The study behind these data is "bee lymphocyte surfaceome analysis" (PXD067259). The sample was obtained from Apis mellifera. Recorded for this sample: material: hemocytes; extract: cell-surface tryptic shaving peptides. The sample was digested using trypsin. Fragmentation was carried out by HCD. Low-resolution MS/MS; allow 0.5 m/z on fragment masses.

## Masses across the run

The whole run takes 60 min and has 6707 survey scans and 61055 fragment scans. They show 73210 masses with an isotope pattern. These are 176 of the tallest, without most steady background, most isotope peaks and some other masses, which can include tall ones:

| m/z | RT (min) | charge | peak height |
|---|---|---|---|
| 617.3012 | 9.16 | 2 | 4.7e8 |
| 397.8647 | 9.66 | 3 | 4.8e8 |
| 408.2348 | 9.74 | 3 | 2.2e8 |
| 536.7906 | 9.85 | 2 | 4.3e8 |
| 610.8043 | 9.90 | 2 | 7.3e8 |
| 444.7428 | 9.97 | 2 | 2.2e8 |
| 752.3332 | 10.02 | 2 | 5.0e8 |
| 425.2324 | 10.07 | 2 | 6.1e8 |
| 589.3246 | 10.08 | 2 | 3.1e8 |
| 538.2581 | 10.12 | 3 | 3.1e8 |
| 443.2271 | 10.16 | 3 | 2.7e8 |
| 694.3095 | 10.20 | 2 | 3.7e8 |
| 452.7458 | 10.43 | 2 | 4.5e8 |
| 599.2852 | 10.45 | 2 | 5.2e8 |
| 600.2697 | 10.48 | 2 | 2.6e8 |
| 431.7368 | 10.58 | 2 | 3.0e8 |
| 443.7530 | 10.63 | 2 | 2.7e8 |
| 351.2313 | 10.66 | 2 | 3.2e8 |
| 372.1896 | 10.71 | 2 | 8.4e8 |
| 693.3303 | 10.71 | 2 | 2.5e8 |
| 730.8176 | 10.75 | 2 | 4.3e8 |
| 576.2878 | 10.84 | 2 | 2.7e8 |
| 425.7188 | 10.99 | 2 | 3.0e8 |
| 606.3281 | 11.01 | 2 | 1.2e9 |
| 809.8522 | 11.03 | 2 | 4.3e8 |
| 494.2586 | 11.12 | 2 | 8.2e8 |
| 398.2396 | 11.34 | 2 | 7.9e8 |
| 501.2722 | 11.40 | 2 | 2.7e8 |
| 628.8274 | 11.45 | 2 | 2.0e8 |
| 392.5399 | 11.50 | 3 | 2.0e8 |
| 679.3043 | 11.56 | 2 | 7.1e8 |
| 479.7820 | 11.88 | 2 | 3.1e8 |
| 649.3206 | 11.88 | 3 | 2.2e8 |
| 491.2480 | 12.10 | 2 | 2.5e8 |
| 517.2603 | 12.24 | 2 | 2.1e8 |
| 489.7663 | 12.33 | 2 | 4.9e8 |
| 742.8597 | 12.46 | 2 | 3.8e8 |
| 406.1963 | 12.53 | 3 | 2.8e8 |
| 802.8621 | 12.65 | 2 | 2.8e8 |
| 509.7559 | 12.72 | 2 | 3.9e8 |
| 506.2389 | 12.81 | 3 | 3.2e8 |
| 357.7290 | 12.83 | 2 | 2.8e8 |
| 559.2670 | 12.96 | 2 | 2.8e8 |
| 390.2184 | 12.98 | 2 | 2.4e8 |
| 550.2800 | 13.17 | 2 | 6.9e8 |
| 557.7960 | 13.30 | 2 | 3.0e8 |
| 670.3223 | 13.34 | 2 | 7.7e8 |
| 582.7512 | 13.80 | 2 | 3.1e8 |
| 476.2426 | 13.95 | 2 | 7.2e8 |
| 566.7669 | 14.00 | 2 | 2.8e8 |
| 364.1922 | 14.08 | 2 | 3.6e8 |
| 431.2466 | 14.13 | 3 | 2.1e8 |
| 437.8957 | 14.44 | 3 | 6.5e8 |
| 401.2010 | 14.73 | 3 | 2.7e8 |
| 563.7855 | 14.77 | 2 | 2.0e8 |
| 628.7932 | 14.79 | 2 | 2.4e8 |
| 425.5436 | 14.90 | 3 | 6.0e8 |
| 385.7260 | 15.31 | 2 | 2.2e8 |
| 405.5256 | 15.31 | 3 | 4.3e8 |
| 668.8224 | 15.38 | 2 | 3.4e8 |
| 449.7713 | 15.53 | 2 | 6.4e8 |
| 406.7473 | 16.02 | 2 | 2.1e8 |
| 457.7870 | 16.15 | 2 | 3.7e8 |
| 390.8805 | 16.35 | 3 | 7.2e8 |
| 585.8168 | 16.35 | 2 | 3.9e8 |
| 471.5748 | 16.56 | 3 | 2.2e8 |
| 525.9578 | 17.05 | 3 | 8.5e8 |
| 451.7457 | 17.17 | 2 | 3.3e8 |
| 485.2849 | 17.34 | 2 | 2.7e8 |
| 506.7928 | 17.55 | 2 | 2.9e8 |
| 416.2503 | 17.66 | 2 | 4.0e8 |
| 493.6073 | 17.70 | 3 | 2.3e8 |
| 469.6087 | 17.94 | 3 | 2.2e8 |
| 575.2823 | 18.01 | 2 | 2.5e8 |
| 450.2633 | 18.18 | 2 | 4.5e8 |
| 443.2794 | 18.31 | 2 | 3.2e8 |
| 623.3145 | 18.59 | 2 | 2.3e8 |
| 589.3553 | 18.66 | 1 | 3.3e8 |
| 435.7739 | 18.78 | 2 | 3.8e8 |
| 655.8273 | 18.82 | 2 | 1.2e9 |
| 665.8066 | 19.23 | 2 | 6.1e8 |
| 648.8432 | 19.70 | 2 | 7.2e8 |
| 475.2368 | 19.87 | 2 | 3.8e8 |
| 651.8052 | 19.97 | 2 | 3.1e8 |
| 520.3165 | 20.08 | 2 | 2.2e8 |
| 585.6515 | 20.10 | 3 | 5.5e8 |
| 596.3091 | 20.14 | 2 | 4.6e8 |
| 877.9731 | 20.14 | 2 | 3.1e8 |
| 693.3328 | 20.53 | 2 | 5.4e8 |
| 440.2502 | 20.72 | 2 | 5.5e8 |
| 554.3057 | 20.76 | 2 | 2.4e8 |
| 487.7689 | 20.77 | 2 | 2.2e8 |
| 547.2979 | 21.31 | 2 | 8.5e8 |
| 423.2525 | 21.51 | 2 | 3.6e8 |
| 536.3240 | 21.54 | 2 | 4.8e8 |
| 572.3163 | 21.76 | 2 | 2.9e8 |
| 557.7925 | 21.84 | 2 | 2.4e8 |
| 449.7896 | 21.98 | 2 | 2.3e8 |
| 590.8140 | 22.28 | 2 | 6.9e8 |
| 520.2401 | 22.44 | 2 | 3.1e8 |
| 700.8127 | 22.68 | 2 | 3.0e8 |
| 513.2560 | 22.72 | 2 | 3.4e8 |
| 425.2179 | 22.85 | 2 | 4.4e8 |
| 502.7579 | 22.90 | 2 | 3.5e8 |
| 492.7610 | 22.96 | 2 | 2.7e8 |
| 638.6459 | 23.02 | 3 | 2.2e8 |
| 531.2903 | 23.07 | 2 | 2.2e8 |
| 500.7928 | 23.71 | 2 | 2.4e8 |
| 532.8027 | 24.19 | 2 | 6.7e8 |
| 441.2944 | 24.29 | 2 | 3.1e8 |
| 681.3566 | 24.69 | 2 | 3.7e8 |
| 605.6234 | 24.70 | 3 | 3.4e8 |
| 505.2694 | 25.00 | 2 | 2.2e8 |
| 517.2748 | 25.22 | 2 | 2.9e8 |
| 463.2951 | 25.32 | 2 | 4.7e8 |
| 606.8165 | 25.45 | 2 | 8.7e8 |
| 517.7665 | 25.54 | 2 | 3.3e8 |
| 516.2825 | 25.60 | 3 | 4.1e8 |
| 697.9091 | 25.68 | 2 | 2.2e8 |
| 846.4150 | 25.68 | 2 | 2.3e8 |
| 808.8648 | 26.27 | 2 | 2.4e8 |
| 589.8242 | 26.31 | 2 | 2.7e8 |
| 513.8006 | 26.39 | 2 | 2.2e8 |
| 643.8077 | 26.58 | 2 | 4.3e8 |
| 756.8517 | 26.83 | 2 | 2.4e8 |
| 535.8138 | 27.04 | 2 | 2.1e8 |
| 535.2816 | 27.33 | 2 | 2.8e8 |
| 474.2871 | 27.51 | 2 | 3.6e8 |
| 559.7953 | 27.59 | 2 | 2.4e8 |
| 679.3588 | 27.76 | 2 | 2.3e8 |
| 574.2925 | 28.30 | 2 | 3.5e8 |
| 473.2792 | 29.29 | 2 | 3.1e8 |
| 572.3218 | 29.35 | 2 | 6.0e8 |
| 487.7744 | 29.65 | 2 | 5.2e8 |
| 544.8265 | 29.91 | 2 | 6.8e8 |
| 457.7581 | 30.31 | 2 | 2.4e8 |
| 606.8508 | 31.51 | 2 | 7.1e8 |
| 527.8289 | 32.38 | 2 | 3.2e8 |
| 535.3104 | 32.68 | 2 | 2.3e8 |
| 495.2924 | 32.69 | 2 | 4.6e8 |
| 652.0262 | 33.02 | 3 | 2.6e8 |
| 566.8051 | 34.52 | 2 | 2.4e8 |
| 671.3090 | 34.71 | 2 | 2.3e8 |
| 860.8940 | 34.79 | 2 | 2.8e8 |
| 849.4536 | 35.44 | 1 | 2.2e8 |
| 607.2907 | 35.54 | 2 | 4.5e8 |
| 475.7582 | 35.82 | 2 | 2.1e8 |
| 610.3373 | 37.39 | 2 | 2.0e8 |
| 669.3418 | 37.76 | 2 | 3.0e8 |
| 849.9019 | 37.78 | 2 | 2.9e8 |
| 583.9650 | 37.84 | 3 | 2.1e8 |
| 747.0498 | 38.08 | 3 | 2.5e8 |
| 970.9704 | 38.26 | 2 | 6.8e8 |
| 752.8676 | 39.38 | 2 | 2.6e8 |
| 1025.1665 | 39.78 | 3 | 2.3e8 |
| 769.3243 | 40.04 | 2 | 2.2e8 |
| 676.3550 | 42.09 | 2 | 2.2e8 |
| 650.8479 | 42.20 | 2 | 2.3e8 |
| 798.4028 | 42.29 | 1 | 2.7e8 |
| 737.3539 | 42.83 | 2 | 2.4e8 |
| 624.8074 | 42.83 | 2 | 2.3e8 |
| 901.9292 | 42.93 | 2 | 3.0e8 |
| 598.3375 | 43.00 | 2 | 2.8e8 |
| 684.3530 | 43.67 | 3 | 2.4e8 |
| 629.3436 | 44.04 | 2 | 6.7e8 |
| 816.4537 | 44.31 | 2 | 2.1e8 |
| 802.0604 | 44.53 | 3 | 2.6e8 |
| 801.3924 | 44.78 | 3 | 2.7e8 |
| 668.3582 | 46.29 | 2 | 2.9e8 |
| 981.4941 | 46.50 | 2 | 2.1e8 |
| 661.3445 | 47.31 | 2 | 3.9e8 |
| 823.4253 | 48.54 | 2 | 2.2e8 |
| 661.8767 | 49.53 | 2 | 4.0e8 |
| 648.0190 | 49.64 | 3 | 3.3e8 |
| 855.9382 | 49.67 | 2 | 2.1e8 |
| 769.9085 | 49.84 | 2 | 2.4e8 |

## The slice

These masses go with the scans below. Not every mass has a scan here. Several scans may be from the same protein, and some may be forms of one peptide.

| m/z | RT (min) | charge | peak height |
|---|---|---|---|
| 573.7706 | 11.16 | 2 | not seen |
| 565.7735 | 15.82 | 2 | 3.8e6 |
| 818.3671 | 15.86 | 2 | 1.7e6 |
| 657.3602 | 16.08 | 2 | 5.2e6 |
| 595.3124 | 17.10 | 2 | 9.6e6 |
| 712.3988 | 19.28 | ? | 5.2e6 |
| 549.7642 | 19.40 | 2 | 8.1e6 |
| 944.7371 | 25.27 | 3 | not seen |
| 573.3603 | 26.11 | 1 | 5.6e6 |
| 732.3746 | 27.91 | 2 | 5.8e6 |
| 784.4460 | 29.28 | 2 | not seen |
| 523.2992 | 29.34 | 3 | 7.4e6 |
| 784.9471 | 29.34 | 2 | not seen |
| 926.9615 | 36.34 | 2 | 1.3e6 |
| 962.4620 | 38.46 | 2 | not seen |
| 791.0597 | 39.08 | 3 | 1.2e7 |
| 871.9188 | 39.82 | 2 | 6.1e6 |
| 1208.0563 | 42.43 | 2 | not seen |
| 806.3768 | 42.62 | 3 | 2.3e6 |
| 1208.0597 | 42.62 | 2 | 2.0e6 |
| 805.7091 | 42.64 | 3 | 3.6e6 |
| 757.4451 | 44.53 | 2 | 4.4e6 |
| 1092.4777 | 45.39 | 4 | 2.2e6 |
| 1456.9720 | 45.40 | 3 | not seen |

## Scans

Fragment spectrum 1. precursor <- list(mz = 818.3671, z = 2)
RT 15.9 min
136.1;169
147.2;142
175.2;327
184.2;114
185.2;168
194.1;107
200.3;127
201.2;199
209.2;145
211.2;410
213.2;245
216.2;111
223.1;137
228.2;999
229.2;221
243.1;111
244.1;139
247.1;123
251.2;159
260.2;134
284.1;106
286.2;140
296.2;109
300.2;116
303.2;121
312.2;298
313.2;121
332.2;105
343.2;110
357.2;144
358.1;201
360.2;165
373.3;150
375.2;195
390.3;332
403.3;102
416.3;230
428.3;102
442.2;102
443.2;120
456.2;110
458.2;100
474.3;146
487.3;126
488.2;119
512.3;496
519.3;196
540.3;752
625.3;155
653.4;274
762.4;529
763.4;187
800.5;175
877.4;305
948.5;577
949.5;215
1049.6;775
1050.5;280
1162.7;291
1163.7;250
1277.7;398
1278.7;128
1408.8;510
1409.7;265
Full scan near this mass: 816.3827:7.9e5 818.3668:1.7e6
Identified fragments: y1 = 175.2 | a2 = 200.3 | b2-17 = 211.2 | b2 = 228.2 | y2-17 = 286.2 | y2 = 303.2 | y3-17 = 373.3 | y3 = 390.3 | b4-18 = 456.2 | b4 = 474.3 | y4 = 519.3 | y6 = 762.4 | y6 13C = 763.4 | y7 = 877.4 | y8 = 948.5 | y8 13C = 949.5 | y9 = 1049.6 | y9 13C = 1050.5 | y10 = 1162.7 | y10 13C = 1163.7 | y11 = 1277.7 | y11 13C = 1278.7 | y12 = 1408.8 | y12 13C = 1409.7
Putative IDs: {"VQMDLTADNEESQR": 0.99}
Protein: RNA helicase (413660, A0A7M7R761)

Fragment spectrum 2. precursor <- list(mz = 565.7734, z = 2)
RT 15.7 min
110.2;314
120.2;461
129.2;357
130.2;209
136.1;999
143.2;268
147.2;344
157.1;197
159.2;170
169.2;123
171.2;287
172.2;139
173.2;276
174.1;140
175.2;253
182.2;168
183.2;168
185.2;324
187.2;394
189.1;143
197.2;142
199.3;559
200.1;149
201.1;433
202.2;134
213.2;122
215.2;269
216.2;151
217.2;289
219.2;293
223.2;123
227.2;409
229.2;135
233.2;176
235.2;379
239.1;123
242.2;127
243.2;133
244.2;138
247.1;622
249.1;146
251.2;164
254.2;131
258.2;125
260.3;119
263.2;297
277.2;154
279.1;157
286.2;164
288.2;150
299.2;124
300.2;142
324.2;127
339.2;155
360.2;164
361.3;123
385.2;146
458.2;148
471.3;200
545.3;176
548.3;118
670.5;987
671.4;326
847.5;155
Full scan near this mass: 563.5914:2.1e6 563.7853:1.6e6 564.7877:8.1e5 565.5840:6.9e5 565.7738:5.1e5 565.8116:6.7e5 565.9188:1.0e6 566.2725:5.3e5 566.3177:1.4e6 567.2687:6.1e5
Identified fragments: y1-18 = 129.2 | y1 = 147.2 | a2 = 219.2 | b2-18 or y2-17 = 229.2 | b2 = 247.1 | y6 = 670.5 | y6 13C = 671.4
Putative IDs: {"MDVDPPETVK": 0.45, "another sequence or form": 0.55}
Protein: 26S proteasome non-ATPase regulatory subunit 1-like (LOC409699, A0A7M6UEA7), if the peptide is right

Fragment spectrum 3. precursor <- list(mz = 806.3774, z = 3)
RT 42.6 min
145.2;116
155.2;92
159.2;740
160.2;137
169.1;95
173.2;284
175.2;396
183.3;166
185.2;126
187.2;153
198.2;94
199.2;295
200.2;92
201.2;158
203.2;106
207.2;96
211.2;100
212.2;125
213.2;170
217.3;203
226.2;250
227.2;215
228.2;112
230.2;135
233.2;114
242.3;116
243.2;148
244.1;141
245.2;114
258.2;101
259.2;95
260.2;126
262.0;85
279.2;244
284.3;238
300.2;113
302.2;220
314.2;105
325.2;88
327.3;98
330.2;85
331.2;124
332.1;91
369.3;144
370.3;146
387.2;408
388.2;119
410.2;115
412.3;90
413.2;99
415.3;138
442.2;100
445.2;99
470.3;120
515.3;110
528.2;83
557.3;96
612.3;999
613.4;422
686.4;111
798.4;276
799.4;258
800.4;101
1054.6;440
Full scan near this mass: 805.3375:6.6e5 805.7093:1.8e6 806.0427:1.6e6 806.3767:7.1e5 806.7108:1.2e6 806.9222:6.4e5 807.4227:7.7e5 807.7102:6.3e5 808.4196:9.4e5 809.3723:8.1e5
Identified fragments: Imm-W = 159.2 | y1 = 175.2 | a2 = 199.2 | y4^2 = 258.2 | a3 = 327.3 | y3 = 387.2 | y3 13C = 388.2 | b4 = 470.3 | y4 = 515.3 | b5 or y9^2 = 557.3 | y5 = 612.3 | y5 13C = 613.4 | b6 = 686.4 | y6 = 798.4 | b18-18^2 = 1054.6
Putative IDs: {"IIQDSEIMQEDDSLWPQPDR at M+2": 0.99}
Protein: Protein mago nashi homolog (LOC724628, A0A7M7L8I8)

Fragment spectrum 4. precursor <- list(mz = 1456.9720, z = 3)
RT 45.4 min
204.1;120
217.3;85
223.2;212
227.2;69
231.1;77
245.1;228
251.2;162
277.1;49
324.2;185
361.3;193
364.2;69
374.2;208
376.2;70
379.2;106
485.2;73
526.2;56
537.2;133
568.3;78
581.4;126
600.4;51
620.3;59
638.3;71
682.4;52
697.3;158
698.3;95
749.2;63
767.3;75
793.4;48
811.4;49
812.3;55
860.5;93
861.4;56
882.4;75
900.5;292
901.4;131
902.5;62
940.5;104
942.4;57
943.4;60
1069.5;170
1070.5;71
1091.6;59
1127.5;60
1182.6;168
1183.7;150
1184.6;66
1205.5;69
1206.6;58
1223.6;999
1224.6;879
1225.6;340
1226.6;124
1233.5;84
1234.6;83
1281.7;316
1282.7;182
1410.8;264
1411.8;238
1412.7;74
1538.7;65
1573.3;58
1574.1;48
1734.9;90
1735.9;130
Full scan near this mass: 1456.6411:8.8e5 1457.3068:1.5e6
Identified fragments: a2 = 223.2 | y2-18 = 245.1 | b2 = 251.2 | b3-18 = 361.3 | y3 = 364.2 | b3 = 379.2 | b5 = 581.4 | y5-18 = 638.3 | b6 = 682.4 | b7-18 = 793.4 | b7 = 811.4 | y7-18 = 882.4 | y7 = 900.5 | y7 13C = 901.4 | b8 = 940.5 | b9 = 1069.5 | b9 13C = 1070.5 | b10 = 1182.6 | b10 13C = 1183.7 | y10-18 = 1205.5 | y10-18 13C = 1206.6 | y10 = 1223.6 | y10 13C = 1224.6 | b11 = 1281.7 | b11 13C = 1282.7 | b12 = 1410.8 | b12 13C = 1411.8
Putative IDs: {"HIQSDTEEELVEPVAAYGPHPEEEQEAEPPEPFEYTED at M+2": 0.90}
Protein: 26S proteasome non-ATPase regulatory subunit 1-like (LOC409699, A0A7M6UEA7)

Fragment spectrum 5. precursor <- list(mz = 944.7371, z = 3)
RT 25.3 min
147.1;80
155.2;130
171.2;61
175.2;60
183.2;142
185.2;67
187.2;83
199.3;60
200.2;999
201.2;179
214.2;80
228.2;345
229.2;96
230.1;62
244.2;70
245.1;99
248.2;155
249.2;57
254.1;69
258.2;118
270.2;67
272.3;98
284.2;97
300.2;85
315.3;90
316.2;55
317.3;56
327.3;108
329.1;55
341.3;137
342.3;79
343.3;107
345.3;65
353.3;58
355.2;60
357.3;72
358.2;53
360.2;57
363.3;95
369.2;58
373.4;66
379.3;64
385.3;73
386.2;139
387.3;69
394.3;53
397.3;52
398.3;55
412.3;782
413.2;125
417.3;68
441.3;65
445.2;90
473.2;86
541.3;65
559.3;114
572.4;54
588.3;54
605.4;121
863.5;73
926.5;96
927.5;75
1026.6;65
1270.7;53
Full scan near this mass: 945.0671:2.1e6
Identified fragments: no assignments
Putative IDs: none found

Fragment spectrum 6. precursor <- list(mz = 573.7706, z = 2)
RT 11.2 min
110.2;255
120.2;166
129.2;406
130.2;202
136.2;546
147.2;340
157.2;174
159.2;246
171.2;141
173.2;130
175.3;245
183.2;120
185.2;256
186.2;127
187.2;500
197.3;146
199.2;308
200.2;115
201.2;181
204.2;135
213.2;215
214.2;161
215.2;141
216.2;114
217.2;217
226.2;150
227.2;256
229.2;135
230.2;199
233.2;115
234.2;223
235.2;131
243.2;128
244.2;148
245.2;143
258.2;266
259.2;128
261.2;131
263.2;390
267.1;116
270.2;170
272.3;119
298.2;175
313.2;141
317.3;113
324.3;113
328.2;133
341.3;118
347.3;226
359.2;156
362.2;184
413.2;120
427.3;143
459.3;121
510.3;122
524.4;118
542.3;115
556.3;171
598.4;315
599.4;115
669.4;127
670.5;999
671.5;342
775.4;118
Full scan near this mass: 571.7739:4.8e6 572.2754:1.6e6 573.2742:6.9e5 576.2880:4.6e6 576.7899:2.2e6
Identified fragments: a1 = 120.2 | y1-18 = 129.2 | y1 = 147.2 | b2 = 263.2 | y3 = 347.3 | b3 = 362.2 | y4-17 or b4-18 = 459.3 | b5-18 = 556.3 | y6 = 670.5 | y6 13C = 671.5
Putative IDs: {"M(+15.99)DVDPPETVK": 0.70, "another sequence or form": 0.30}
Protein: 26S proteasome non-ATPase regulatory subunit 1-like (LOC409699, A0A7M6UEA7), if the peptide is right

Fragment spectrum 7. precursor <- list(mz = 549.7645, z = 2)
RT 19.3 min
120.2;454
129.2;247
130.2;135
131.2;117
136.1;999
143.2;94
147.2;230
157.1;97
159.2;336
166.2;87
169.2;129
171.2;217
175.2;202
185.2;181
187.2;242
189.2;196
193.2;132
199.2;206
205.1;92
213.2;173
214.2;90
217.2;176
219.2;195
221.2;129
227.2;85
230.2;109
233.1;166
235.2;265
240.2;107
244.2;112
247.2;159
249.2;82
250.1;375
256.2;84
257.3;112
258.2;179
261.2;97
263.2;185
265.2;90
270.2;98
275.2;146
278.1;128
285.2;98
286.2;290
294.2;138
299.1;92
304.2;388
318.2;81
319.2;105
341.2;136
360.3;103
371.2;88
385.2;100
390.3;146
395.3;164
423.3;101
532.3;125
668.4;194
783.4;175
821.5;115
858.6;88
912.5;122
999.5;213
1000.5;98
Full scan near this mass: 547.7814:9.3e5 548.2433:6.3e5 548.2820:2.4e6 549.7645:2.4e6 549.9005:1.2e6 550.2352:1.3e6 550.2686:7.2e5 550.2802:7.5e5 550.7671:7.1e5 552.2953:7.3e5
Identified fragments: no assignments
Putative IDs: unknown

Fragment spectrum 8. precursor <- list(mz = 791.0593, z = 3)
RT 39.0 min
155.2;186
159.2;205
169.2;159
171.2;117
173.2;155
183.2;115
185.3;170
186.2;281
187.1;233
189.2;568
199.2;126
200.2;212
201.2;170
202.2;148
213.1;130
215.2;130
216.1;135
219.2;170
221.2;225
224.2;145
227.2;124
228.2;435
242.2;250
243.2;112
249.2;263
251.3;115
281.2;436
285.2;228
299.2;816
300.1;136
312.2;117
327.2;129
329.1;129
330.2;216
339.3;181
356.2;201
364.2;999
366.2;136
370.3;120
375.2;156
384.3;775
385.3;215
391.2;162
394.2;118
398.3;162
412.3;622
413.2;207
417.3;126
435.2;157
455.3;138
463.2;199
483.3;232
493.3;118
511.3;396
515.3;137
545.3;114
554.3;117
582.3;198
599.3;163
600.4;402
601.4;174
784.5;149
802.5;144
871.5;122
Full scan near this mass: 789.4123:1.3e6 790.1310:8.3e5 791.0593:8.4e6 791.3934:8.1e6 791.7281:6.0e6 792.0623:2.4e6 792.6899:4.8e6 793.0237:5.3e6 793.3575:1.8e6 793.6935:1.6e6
Identified fragments: no assignments
Putative IDs: unknown

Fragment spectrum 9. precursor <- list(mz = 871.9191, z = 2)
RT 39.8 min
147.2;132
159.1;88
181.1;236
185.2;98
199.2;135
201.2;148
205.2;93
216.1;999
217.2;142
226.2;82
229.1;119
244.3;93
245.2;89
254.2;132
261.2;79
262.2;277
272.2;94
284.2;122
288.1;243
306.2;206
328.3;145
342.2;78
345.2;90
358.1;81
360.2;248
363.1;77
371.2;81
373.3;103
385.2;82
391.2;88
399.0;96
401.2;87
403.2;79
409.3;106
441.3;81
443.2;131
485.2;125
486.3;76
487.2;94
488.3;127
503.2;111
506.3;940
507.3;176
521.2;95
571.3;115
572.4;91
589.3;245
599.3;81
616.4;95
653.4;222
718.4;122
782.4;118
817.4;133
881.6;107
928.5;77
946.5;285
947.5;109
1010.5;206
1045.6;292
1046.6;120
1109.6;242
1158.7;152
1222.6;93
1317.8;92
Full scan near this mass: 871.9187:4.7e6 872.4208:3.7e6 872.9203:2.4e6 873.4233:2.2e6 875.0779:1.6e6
Identified fragments: no assignments
Putative IDs: no confident match

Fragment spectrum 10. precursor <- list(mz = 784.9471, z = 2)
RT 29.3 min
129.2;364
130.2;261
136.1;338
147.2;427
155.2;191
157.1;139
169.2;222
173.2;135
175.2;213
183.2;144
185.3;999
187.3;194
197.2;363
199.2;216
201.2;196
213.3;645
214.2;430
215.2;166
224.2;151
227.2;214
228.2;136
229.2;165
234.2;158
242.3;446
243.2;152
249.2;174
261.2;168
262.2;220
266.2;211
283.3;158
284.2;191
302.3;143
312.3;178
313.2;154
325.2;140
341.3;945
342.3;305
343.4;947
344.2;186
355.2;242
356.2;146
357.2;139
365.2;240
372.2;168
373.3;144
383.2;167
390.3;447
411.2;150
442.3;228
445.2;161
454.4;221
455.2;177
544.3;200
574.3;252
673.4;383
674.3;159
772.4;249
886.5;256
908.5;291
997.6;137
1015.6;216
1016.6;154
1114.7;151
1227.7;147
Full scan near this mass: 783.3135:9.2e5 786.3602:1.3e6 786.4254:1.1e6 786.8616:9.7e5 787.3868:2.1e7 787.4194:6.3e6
Identified fragments: y1-18 = 129.2 | Imm-Y = 136.1 | y1 = 147.2 | a2 = 185.3 | b2 = 213.3 | y2-17 = 229.2 | y3-18 = 325.2 | b3 = 341.3 | y3 = 343.4 | y4 = 442.3 | b4 = 454.4 | y8 = 886.5 | y9-18 = 997.6 | y9 = 1015.6 | y9 13C = 1016.6 | y10 = 1114.7 | y11 = 1227.7
Putative IDs: {"VIQLVEGSHYVPVK at M+1": 0.99}
Protein: 26S proteasome non-ATPase regulatory subunit 1-like (LOC409699, A0A7M6UEA7)

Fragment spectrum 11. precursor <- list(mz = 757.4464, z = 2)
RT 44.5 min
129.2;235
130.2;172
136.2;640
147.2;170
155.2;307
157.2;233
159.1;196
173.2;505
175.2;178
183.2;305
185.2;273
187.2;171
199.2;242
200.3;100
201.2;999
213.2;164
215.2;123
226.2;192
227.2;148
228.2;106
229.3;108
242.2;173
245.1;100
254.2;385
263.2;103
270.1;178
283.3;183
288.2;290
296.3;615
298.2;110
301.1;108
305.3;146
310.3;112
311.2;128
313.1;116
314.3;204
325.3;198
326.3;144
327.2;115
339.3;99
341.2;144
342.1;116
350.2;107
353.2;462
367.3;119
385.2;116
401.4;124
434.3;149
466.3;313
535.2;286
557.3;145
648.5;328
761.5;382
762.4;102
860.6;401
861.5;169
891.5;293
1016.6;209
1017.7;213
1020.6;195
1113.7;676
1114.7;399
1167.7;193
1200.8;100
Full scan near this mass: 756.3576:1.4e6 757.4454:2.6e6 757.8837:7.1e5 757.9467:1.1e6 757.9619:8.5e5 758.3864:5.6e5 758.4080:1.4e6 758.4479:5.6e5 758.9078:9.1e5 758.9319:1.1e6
Identified fragments: y1-18 = 129.2 | y1 = 147.2 | a2 = 173.2 | b2-18 = 183.2 | b2 = 201.2 | y3-17 = 288.2 | b3-18 = 296.3 | y3 = 305.3 | b3 = 314.3 | b4 = 401.4 | y4 = 434.3 | y5 = 535.2 | y11^2 = 557.3 | y6 = 648.5 | y7 = 761.5 | y7 13C = 762.4 | y8 = 860.6 | y8 13C = 861.5 | y10 = 1016.6 | y11 = 1113.7 | y11 13C = 1114.7 | y12 = 1200.8
Putative IDs: {"ISLSPGVVILTESAK": 0.99}
Protein: Prominin-like protein isoform X1 (LOC726582, A0A7M7MTA4)

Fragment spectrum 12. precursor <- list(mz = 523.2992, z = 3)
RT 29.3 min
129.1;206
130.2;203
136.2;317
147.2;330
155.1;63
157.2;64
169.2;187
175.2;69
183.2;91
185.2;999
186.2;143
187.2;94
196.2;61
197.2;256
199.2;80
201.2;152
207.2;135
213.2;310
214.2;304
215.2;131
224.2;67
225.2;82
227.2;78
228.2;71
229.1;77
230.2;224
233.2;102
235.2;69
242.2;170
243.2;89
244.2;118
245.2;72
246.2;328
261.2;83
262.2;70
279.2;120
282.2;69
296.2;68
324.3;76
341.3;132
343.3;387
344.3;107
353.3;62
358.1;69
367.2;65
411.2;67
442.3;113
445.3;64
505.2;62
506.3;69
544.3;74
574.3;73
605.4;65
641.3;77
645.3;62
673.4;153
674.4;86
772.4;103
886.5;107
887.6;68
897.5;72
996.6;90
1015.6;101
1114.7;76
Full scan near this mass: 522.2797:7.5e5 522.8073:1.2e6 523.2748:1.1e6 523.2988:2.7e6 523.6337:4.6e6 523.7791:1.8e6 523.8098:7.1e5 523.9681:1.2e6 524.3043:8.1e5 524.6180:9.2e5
Identified fragments: y1-18 = 129.1 | Imm-Y = 136.2 | y1 = 147.2 | a2 = 185.2 | b2 = 213.2 | y2-17 = 229.1 | y2 = 246.2 | b3-17 = 324.3 | b3 = 341.3 | y3 = 343.3 | y4 = 442.3 | y5 = 605.4 | y8 = 886.5 | y8 13C = 887.6 | y9 = 1015.6 | y10 = 1114.7
Putative IDs: {"VIQLVEGSHYVPVK": 0.99}
Protein: 26S proteasome non-ATPase regulatory subunit 1-like (LOC409699, A0A7M6UEA7)

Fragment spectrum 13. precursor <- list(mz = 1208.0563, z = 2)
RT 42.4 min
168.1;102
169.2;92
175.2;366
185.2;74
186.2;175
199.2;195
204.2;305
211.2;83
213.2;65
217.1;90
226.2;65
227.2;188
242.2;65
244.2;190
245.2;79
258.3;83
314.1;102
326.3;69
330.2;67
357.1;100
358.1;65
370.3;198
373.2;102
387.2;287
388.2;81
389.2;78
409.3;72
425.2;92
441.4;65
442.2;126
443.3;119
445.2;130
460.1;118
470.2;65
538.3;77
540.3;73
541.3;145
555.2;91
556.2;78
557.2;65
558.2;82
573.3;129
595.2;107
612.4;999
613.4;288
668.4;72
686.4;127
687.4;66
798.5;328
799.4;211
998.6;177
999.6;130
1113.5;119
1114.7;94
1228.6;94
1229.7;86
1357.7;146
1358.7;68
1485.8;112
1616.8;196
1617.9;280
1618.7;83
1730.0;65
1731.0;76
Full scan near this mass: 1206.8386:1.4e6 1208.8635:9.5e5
Identified fragments: y1 = 175.2 | a2 = 199.2 | b2 = 227.2 | y3-17 = 370.3 | y3 = 387.2 | y3 13C = 388.2 | a4 = 442.2 | b4 = 470.2 | b5-17 = 540.3 | y5-17 = 595.2 | y5 = 612.4 | y5 13C = 613.4 | b6-18 = 668.4 | b6 = 686.4 | b6 13C = 687.4 | y6 = 798.5 | y8 = 998.6 | y8 13C = 999.6 | y9 = 1113.5 | y9 13C = 1114.7 | y10 = 1228.6 | y10 13C = 1229.7 | y11 = 1357.7 | y11 13C = 1358.7 | y12 = 1485.8 | y13 = 1616.8 | b14 = 1617.9 | b14 13C = 1618.7 | y14 = 1730.0 | y14 13C = 1731.0
Putative IDs: {"IIQDSEIMQEDDSLWPQPDR": 0.99}
Protein: Protein mago nashi homolog (LOC724628, A0A7M7L8I8)

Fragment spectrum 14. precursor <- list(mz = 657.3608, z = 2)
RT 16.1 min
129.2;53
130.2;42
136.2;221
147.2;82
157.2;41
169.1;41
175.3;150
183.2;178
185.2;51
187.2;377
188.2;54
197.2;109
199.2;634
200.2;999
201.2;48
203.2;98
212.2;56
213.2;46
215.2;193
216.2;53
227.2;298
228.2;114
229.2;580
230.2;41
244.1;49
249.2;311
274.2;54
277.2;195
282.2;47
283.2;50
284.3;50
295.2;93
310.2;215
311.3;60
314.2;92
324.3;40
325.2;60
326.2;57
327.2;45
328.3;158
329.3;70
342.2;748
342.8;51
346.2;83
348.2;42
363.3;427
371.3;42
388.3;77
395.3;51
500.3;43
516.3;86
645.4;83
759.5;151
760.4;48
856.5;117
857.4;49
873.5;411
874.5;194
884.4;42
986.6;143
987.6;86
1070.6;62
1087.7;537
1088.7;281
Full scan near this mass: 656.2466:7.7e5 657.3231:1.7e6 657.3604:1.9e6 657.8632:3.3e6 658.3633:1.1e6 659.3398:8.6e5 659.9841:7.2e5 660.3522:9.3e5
Identified fragments: y1-18 = 157.2 | y1 = 175.3 | a2 = 199.2 | b2 = 227.2 | y2 = 274.2 | b3-18 = 310.2 | y5-18^2 = 314.2 | b3 = 328.3 | y3 = 388.3 | y4 = 516.3 | y5 = 645.4 | y6 = 759.5 | y6 13C = 760.4 | y7-17 = 856.5 | y7-17 13C = 857.4 | y7 = 873.5 | y7 13C = 874.5 | y8 = 986.6 | y8 13C = 987.6 | y9-17 = 1070.6 | y9 = 1087.7 | y9 13C = 1088.7
Putative IDs: {"IITINNEQNVR": 0.99}
Protein: RNA helicase (413660, A0A7M7R761)

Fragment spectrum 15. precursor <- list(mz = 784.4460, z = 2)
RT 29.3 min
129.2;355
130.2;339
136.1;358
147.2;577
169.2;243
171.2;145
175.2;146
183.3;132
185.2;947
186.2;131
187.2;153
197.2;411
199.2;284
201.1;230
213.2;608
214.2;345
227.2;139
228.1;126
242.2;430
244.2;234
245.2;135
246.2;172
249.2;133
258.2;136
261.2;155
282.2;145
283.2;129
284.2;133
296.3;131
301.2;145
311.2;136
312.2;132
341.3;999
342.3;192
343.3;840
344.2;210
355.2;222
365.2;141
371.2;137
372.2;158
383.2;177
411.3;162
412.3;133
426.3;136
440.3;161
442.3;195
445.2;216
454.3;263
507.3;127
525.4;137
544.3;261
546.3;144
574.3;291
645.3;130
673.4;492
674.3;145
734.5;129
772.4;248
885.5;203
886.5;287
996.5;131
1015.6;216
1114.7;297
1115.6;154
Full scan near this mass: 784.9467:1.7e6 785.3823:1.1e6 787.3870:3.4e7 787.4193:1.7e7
The same neutral mass as scan 12, in a different charge state and at about the same time. The peaks in common include that scan's b3, y1, y2, y3, y4, y8, y9 and y10.
Identified fragments: y1-18 = 129.2 | Imm-Y = 136.1 | y1 = 147.2 | a2 = 185.2 | b2 = 213.2 | y2 = 246.2 | b3 = 341.3 | y3 = 343.3 | a4 = 426.3 | y4 = 442.3 | b4 = 454.3 | a5 = 525.4 | y8 = 886.5 | y9 = 1015.6 | y10 = 1114.7 | y10 13C = 1115.6
Putative IDs: {"VIQLVEGSHYVPVK": 0.99}
Protein: 26S proteasome non-ATPase regulatory subunit 1-like (LOC409699, A0A7M6UEA7)

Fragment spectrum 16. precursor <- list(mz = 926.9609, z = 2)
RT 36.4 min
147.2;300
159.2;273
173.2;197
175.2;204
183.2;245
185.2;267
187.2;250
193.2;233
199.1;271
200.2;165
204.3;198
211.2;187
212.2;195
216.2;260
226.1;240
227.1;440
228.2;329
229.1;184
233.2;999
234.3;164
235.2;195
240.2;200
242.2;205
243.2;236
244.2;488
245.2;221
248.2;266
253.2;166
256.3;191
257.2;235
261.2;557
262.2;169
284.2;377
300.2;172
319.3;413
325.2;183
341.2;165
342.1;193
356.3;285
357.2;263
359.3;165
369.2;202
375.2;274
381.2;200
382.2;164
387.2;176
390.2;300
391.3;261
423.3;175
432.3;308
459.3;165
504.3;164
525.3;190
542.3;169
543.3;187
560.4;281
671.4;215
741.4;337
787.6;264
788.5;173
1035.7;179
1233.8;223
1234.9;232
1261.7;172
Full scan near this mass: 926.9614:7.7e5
Identified fragments: y1 = 147.2 | a2 = 233.2 | b2-18 = 243.2 | y2 = 248.2 | b2 = 261.2 | y3 = 319.3 | b3 = 375.2 | y4 = 432.3 | b4 = 504.3 | y5-17 = 543.3 | y5 = 560.4 | y6-17 = 671.4 | y7 = 787.6 | y7 13C = 788.5 | y11 = 1233.8
Putative IDs: {"FLNEDGPEYVQQLATK at M+1": 0.99}
Protein: Prominin-like protein isoform X1 (LOC726582, A0A7M7MTA4)

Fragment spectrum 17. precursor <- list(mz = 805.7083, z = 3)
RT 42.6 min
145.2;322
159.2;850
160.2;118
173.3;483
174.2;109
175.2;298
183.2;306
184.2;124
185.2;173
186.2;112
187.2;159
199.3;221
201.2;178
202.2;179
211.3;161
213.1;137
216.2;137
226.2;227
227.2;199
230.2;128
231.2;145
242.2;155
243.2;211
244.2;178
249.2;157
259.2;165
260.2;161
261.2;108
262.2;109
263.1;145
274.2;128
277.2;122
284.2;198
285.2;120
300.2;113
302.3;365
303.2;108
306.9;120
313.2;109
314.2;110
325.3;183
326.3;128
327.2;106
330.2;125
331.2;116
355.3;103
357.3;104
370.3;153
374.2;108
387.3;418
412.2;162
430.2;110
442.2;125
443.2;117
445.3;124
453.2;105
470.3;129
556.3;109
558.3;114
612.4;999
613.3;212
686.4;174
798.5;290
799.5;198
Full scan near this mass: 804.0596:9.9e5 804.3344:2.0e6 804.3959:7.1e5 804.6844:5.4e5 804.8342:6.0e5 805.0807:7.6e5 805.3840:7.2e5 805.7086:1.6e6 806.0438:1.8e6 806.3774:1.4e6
The same neutral mass as scan 13, in a different charge state and at about the same time. Shared peaks include that scan's b4, b6, y1, y3, y5 and y6.
Identified fragments: Imm-W = 159.2 | y1 = 175.2 | a2 = 199.3 | b3 = 355.3 | y3-17 = 370.3 | y3 = 387.3 | b4 = 470.3 | y5 = 612.4 | y5 13C = 613.3 | b6 = 686.4 | y6 = 798.5
Putative IDs: {"IIQDSEIMQEDDSLWPQPDR": 0.99}
Protein: Protein mago nashi homolog (LOC724628, A0A7M7L8I8)

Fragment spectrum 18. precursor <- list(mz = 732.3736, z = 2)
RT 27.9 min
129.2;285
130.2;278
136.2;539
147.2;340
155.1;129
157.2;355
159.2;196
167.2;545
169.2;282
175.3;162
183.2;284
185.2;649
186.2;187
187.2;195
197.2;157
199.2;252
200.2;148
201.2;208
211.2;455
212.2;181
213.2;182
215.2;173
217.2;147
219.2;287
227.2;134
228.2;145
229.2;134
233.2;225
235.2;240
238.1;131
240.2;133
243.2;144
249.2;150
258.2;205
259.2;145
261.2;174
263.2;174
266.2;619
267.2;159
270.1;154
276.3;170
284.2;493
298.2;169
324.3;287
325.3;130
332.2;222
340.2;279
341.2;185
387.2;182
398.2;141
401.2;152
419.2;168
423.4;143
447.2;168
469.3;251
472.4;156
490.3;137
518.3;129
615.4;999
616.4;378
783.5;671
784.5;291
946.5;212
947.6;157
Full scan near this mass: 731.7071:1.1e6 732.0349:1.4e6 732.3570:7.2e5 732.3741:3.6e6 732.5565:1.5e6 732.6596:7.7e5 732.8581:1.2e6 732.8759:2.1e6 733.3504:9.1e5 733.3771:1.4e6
Identified fragments: Imm-Y = 136.2 | y1 = 147.2 | a2 = 157.2 | b2-18 = 167.2 | b2 = 185.2 | y2-18 = 258.2 | b3-18 = 266.2 | y2 = 276.3 | b3 = 284.2 | b4 = 447.2 | a5 = 490.3 | b5 or y4 = 518.3 | y5 = 615.4 | y5 13C = 616.4 | y7 = 783.5 | y7 13C = 784.5 | y8 or b9 = 946.5
Putative IDs: {"PSVYAYPAPLEEK": 0.99}
Protein: 26S proteasome non-ATPase regulatory subunit 1-like (LOC409699, A0A7M6UEA7)

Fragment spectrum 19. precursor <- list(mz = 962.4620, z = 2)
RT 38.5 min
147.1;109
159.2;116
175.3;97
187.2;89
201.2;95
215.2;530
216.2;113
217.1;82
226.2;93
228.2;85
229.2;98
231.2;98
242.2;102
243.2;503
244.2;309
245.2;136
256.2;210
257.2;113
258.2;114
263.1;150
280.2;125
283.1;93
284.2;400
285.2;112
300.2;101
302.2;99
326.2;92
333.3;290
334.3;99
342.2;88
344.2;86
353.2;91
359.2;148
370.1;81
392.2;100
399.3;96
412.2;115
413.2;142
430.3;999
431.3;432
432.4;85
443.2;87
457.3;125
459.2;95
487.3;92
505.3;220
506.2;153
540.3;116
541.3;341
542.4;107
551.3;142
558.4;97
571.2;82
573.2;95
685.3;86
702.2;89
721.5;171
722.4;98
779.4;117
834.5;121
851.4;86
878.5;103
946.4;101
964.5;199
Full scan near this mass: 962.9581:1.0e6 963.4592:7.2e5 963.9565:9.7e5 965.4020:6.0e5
Identified fragments: no assignments
Putative IDs: no peptide assigned

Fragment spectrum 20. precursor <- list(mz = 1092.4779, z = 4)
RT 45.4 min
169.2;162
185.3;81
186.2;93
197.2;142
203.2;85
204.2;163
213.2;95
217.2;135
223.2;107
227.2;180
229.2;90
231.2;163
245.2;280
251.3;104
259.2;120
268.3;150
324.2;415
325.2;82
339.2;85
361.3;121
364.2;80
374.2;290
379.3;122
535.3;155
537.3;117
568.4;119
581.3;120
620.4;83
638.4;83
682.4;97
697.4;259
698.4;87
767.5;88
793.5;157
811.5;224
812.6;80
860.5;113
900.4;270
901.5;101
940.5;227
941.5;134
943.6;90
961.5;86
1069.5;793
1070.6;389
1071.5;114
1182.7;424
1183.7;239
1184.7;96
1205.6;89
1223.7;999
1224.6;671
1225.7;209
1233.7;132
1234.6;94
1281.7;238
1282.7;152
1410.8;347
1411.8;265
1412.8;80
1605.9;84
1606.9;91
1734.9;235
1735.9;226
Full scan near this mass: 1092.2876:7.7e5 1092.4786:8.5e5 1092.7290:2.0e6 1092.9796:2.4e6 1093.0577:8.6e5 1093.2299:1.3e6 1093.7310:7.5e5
Identified fragments: a2 = 223.2 | y2-18 = 245.2 | b2 = 251.3 | b3-18 = 361.3 | y3 = 364.2 | b3 = 379.3 | b9^2 = 535.3 | b5 = 581.3 | y5-18 = 638.4 | b6 = 682.4 | b21^3 = 767.5 | b7-18 = 793.5 | b7 = 811.5 | b7 13C = 812.6 | y7 = 900.4 | y7 13C = 901.5 | b8 = 940.5 | b8 13C = 941.5 | b9 = 1069.5 | b9 13C = 1070.6 | b10 = 1182.7 | b10 13C = 1183.7 | y10-18 = 1205.6 | y10 = 1223.7 | y10 13C = 1224.6 | b11 = 1281.7 | b11 13C = 1282.7 | b12 = 1410.8 | b12 13C = 1411.8 | b14 = 1606.9
Putative IDs: {"HIQSDTEEELVEPVAAYGPHPEEEQEAEPPEPFEYTED": 0.90}
Protein: 26S proteasome non-ATPase regulatory subunit 1-like (LOC409699, A0A7M6UEA7)

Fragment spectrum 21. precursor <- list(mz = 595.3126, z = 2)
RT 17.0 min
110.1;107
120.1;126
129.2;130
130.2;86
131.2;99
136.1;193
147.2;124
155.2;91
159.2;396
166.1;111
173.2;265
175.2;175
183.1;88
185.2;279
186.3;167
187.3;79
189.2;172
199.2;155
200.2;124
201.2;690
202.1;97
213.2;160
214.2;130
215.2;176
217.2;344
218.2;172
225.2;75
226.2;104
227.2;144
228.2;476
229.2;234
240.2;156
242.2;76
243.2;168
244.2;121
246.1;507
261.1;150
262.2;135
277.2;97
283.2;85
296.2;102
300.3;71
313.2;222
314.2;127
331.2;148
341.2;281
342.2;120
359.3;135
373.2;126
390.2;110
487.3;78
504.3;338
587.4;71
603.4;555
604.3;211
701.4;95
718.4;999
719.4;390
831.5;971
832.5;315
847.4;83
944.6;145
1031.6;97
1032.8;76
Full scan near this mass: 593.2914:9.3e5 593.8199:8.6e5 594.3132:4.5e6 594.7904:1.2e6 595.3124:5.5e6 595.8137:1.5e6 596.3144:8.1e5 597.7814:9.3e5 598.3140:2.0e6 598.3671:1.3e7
Identified fragments: a2 = 131.2 | b2 = 159.2 | y1 = 175.2 | b3-18 = 228.2 | b3 = 246.1 | y2 = 262.2 | a4 = 331.2 | b4-18 = 341.2 | b4 = 359.3 | y3-17 = 373.2 | y3 = 390.2 | y4-17 = 487.3 | y4 = 504.3 | b6 = 587.4 | y5 = 603.4 | y5 13C = 604.3 | y6-17 = 701.4 | y6 = 718.4 | y6 13C = 719.4 | y7 = 831.5 | y7 13C = 832.5 | y8 = 944.6 | y9 = 1031.6 | y9 13C = 1032.8
Putative IDs: {"TGSLLDVNQSR": 0.99}
Protein: Protein mago nashi homolog (LOC724628, A0A7M7L8I8)

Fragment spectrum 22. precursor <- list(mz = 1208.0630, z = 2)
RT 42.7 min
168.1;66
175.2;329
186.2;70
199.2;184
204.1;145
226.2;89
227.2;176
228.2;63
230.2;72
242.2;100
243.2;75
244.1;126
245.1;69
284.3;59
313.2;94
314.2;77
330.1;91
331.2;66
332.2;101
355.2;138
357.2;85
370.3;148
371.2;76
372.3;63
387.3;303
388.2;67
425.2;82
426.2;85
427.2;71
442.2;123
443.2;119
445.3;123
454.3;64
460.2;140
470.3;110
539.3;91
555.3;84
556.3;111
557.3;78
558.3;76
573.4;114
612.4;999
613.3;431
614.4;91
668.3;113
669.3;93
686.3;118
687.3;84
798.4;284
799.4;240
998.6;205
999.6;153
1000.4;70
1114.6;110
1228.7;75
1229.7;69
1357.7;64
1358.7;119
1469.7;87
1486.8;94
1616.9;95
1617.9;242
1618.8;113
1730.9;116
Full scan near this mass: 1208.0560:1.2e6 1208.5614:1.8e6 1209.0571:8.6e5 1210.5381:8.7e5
The same neutral mass as scan 17, at another charge and at about the same time. The peaks in common include scan 17's b3, b4, b6, y1, y3, y5 and y6.
Identified fragments: y1 = 175.2 | a2 = 199.2 | b2 = 227.2 | b3 = 355.2 | y3-17 = 370.3 | y3 = 387.3 | y3 13C = 388.2 | a4 = 442.2 | b4 = 470.3 | b5-18 = 539.3 | y5 = 612.4 | y5 13C = 613.3 | b6-18 = 668.3 | b6 = 686.3 | y6 = 798.4 | y8 = 998.6 | y8 13C = 999.6 | y10 = 1228.7 | y10 13C = 1229.7 | y11 = 1357.7 | b13-18 = 1486.8 | y13 = 1616.9 | b14 = 1617.9 | b14 13C = 1618.8
Putative IDs: {"IIQDSEIMQEDDSLWPQPDR": 0.99}
Protein: Protein mago nashi homolog (LOC724628, A0A7M7L8I8)

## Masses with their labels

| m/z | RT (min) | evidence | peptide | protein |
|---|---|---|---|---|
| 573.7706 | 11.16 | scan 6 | M(+15.99)DVDPPETVK (uncertain) | 26S proteasome non-ATPase regulatory subunit 1-like (A0A7M6UEA7), if the peptide is right |
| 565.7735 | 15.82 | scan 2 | MDVDPPETVK (only a guess) | 26S proteasome non-ATPase regulatory subunit 1-like (A0A7M6UEA7), if the peptide is right |
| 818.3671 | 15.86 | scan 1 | VQMDLTADNEESQR | RNA helicase (A0A7M7R761) |
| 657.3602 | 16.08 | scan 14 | IITINNEQNVR | RNA helicase (A0A7M7R761) |
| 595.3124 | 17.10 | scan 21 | TGSLLDVNQSR | Protein mago nashi homolog (A0A7M7L8I8) |
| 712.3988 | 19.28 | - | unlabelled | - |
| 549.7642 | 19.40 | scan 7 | unlabelled | - |
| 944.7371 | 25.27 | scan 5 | unlabelled | - |
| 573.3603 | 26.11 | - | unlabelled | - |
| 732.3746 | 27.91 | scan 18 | PSVYAYPAPLEEK | 26S proteasome non-ATPase regulatory subunit 1-like (A0A7M6UEA7) |
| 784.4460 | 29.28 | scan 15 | VIQLVEGSHYVPVK | 26S proteasome non-ATPase regulatory subunit 1-like (A0A7M6UEA7) |
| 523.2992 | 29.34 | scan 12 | VIQLVEGSHYVPVK | 26S proteasome non-ATPase regulatory subunit 1-like (A0A7M6UEA7) |
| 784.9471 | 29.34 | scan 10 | VIQLVEGSHYVPVK at M+1 | 26S proteasome non-ATPase regulatory subunit 1-like (A0A7M6UEA7) |
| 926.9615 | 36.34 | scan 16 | FLNEDGPEYVQQLATK at M+1 | Prominin-like protein isoform X1 (A0A7M7MTA4) |
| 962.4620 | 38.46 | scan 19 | unlabelled | - |
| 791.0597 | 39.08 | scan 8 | unlabelled | - |
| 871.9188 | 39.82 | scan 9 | unlabelled | - |
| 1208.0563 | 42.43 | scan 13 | IIQDSEIMQEDDSLWPQPDR | Protein mago nashi homolog (A0A7M7L8I8) |
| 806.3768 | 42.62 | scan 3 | IIQDSEIMQEDDSLWPQPDR at M+2 | Protein mago nashi homolog (A0A7M7L8I8) |
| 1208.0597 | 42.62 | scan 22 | IIQDSEIMQEDDSLWPQPDR | Protein mago nashi homolog (A0A7M7L8I8) |
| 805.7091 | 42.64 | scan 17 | IIQDSEIMQEDDSLWPQPDR | Protein mago nashi homolog (A0A7M7L8I8) |
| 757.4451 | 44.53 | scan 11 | ISLSPGVVILTESAK | Prominin-like protein isoform X1 (A0A7M7MTA4) |
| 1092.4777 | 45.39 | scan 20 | HIQSDTEEELVEPVAAYGPHPEEEQEAEPPEPFEYTED | 26S proteasome non-ATPase regulatory subunit 1-like (A0A7M6UEA7) |
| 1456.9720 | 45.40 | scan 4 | HIQSDTEEELVEPVAAYGPHPEEEQEAEPPEPFEYTED at M+2 | 26S proteasome non-ATPase regulatory subunit 1-like (A0A7M6UEA7) |

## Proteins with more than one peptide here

- Scans 1 and 14: 2 peptides of RNA helicase (413660, A0A7M7R761). These scans cover residues 628-641 and 656-666 of its 772 residues.
- Scans 3, 13, 17, 21 and 22: 2 peptides of Protein mago nashi homolog (LOC724628, A0A7M7L8I8). These scans cover residues 63-82 and 104-114 of its 146 residues.
- Scans 4, 10, 12, 15, 18 and 20: 3 peptides of 26S proteasome non-ATPase regulatory subunit 1-like (LOC409699, A0A7M6UEA7). These scans cover residues 238-250, 363-376 and 388-425 of its 425 residues. Scans 2 and 6 may belong here too.
- Scans 11 and 16: 2 peptides of Prominin-like protein isoform X1 (LOC726582, A0A7M7MTA4). These scans cover residues 665-679 and 796-811 of its 1046 residues.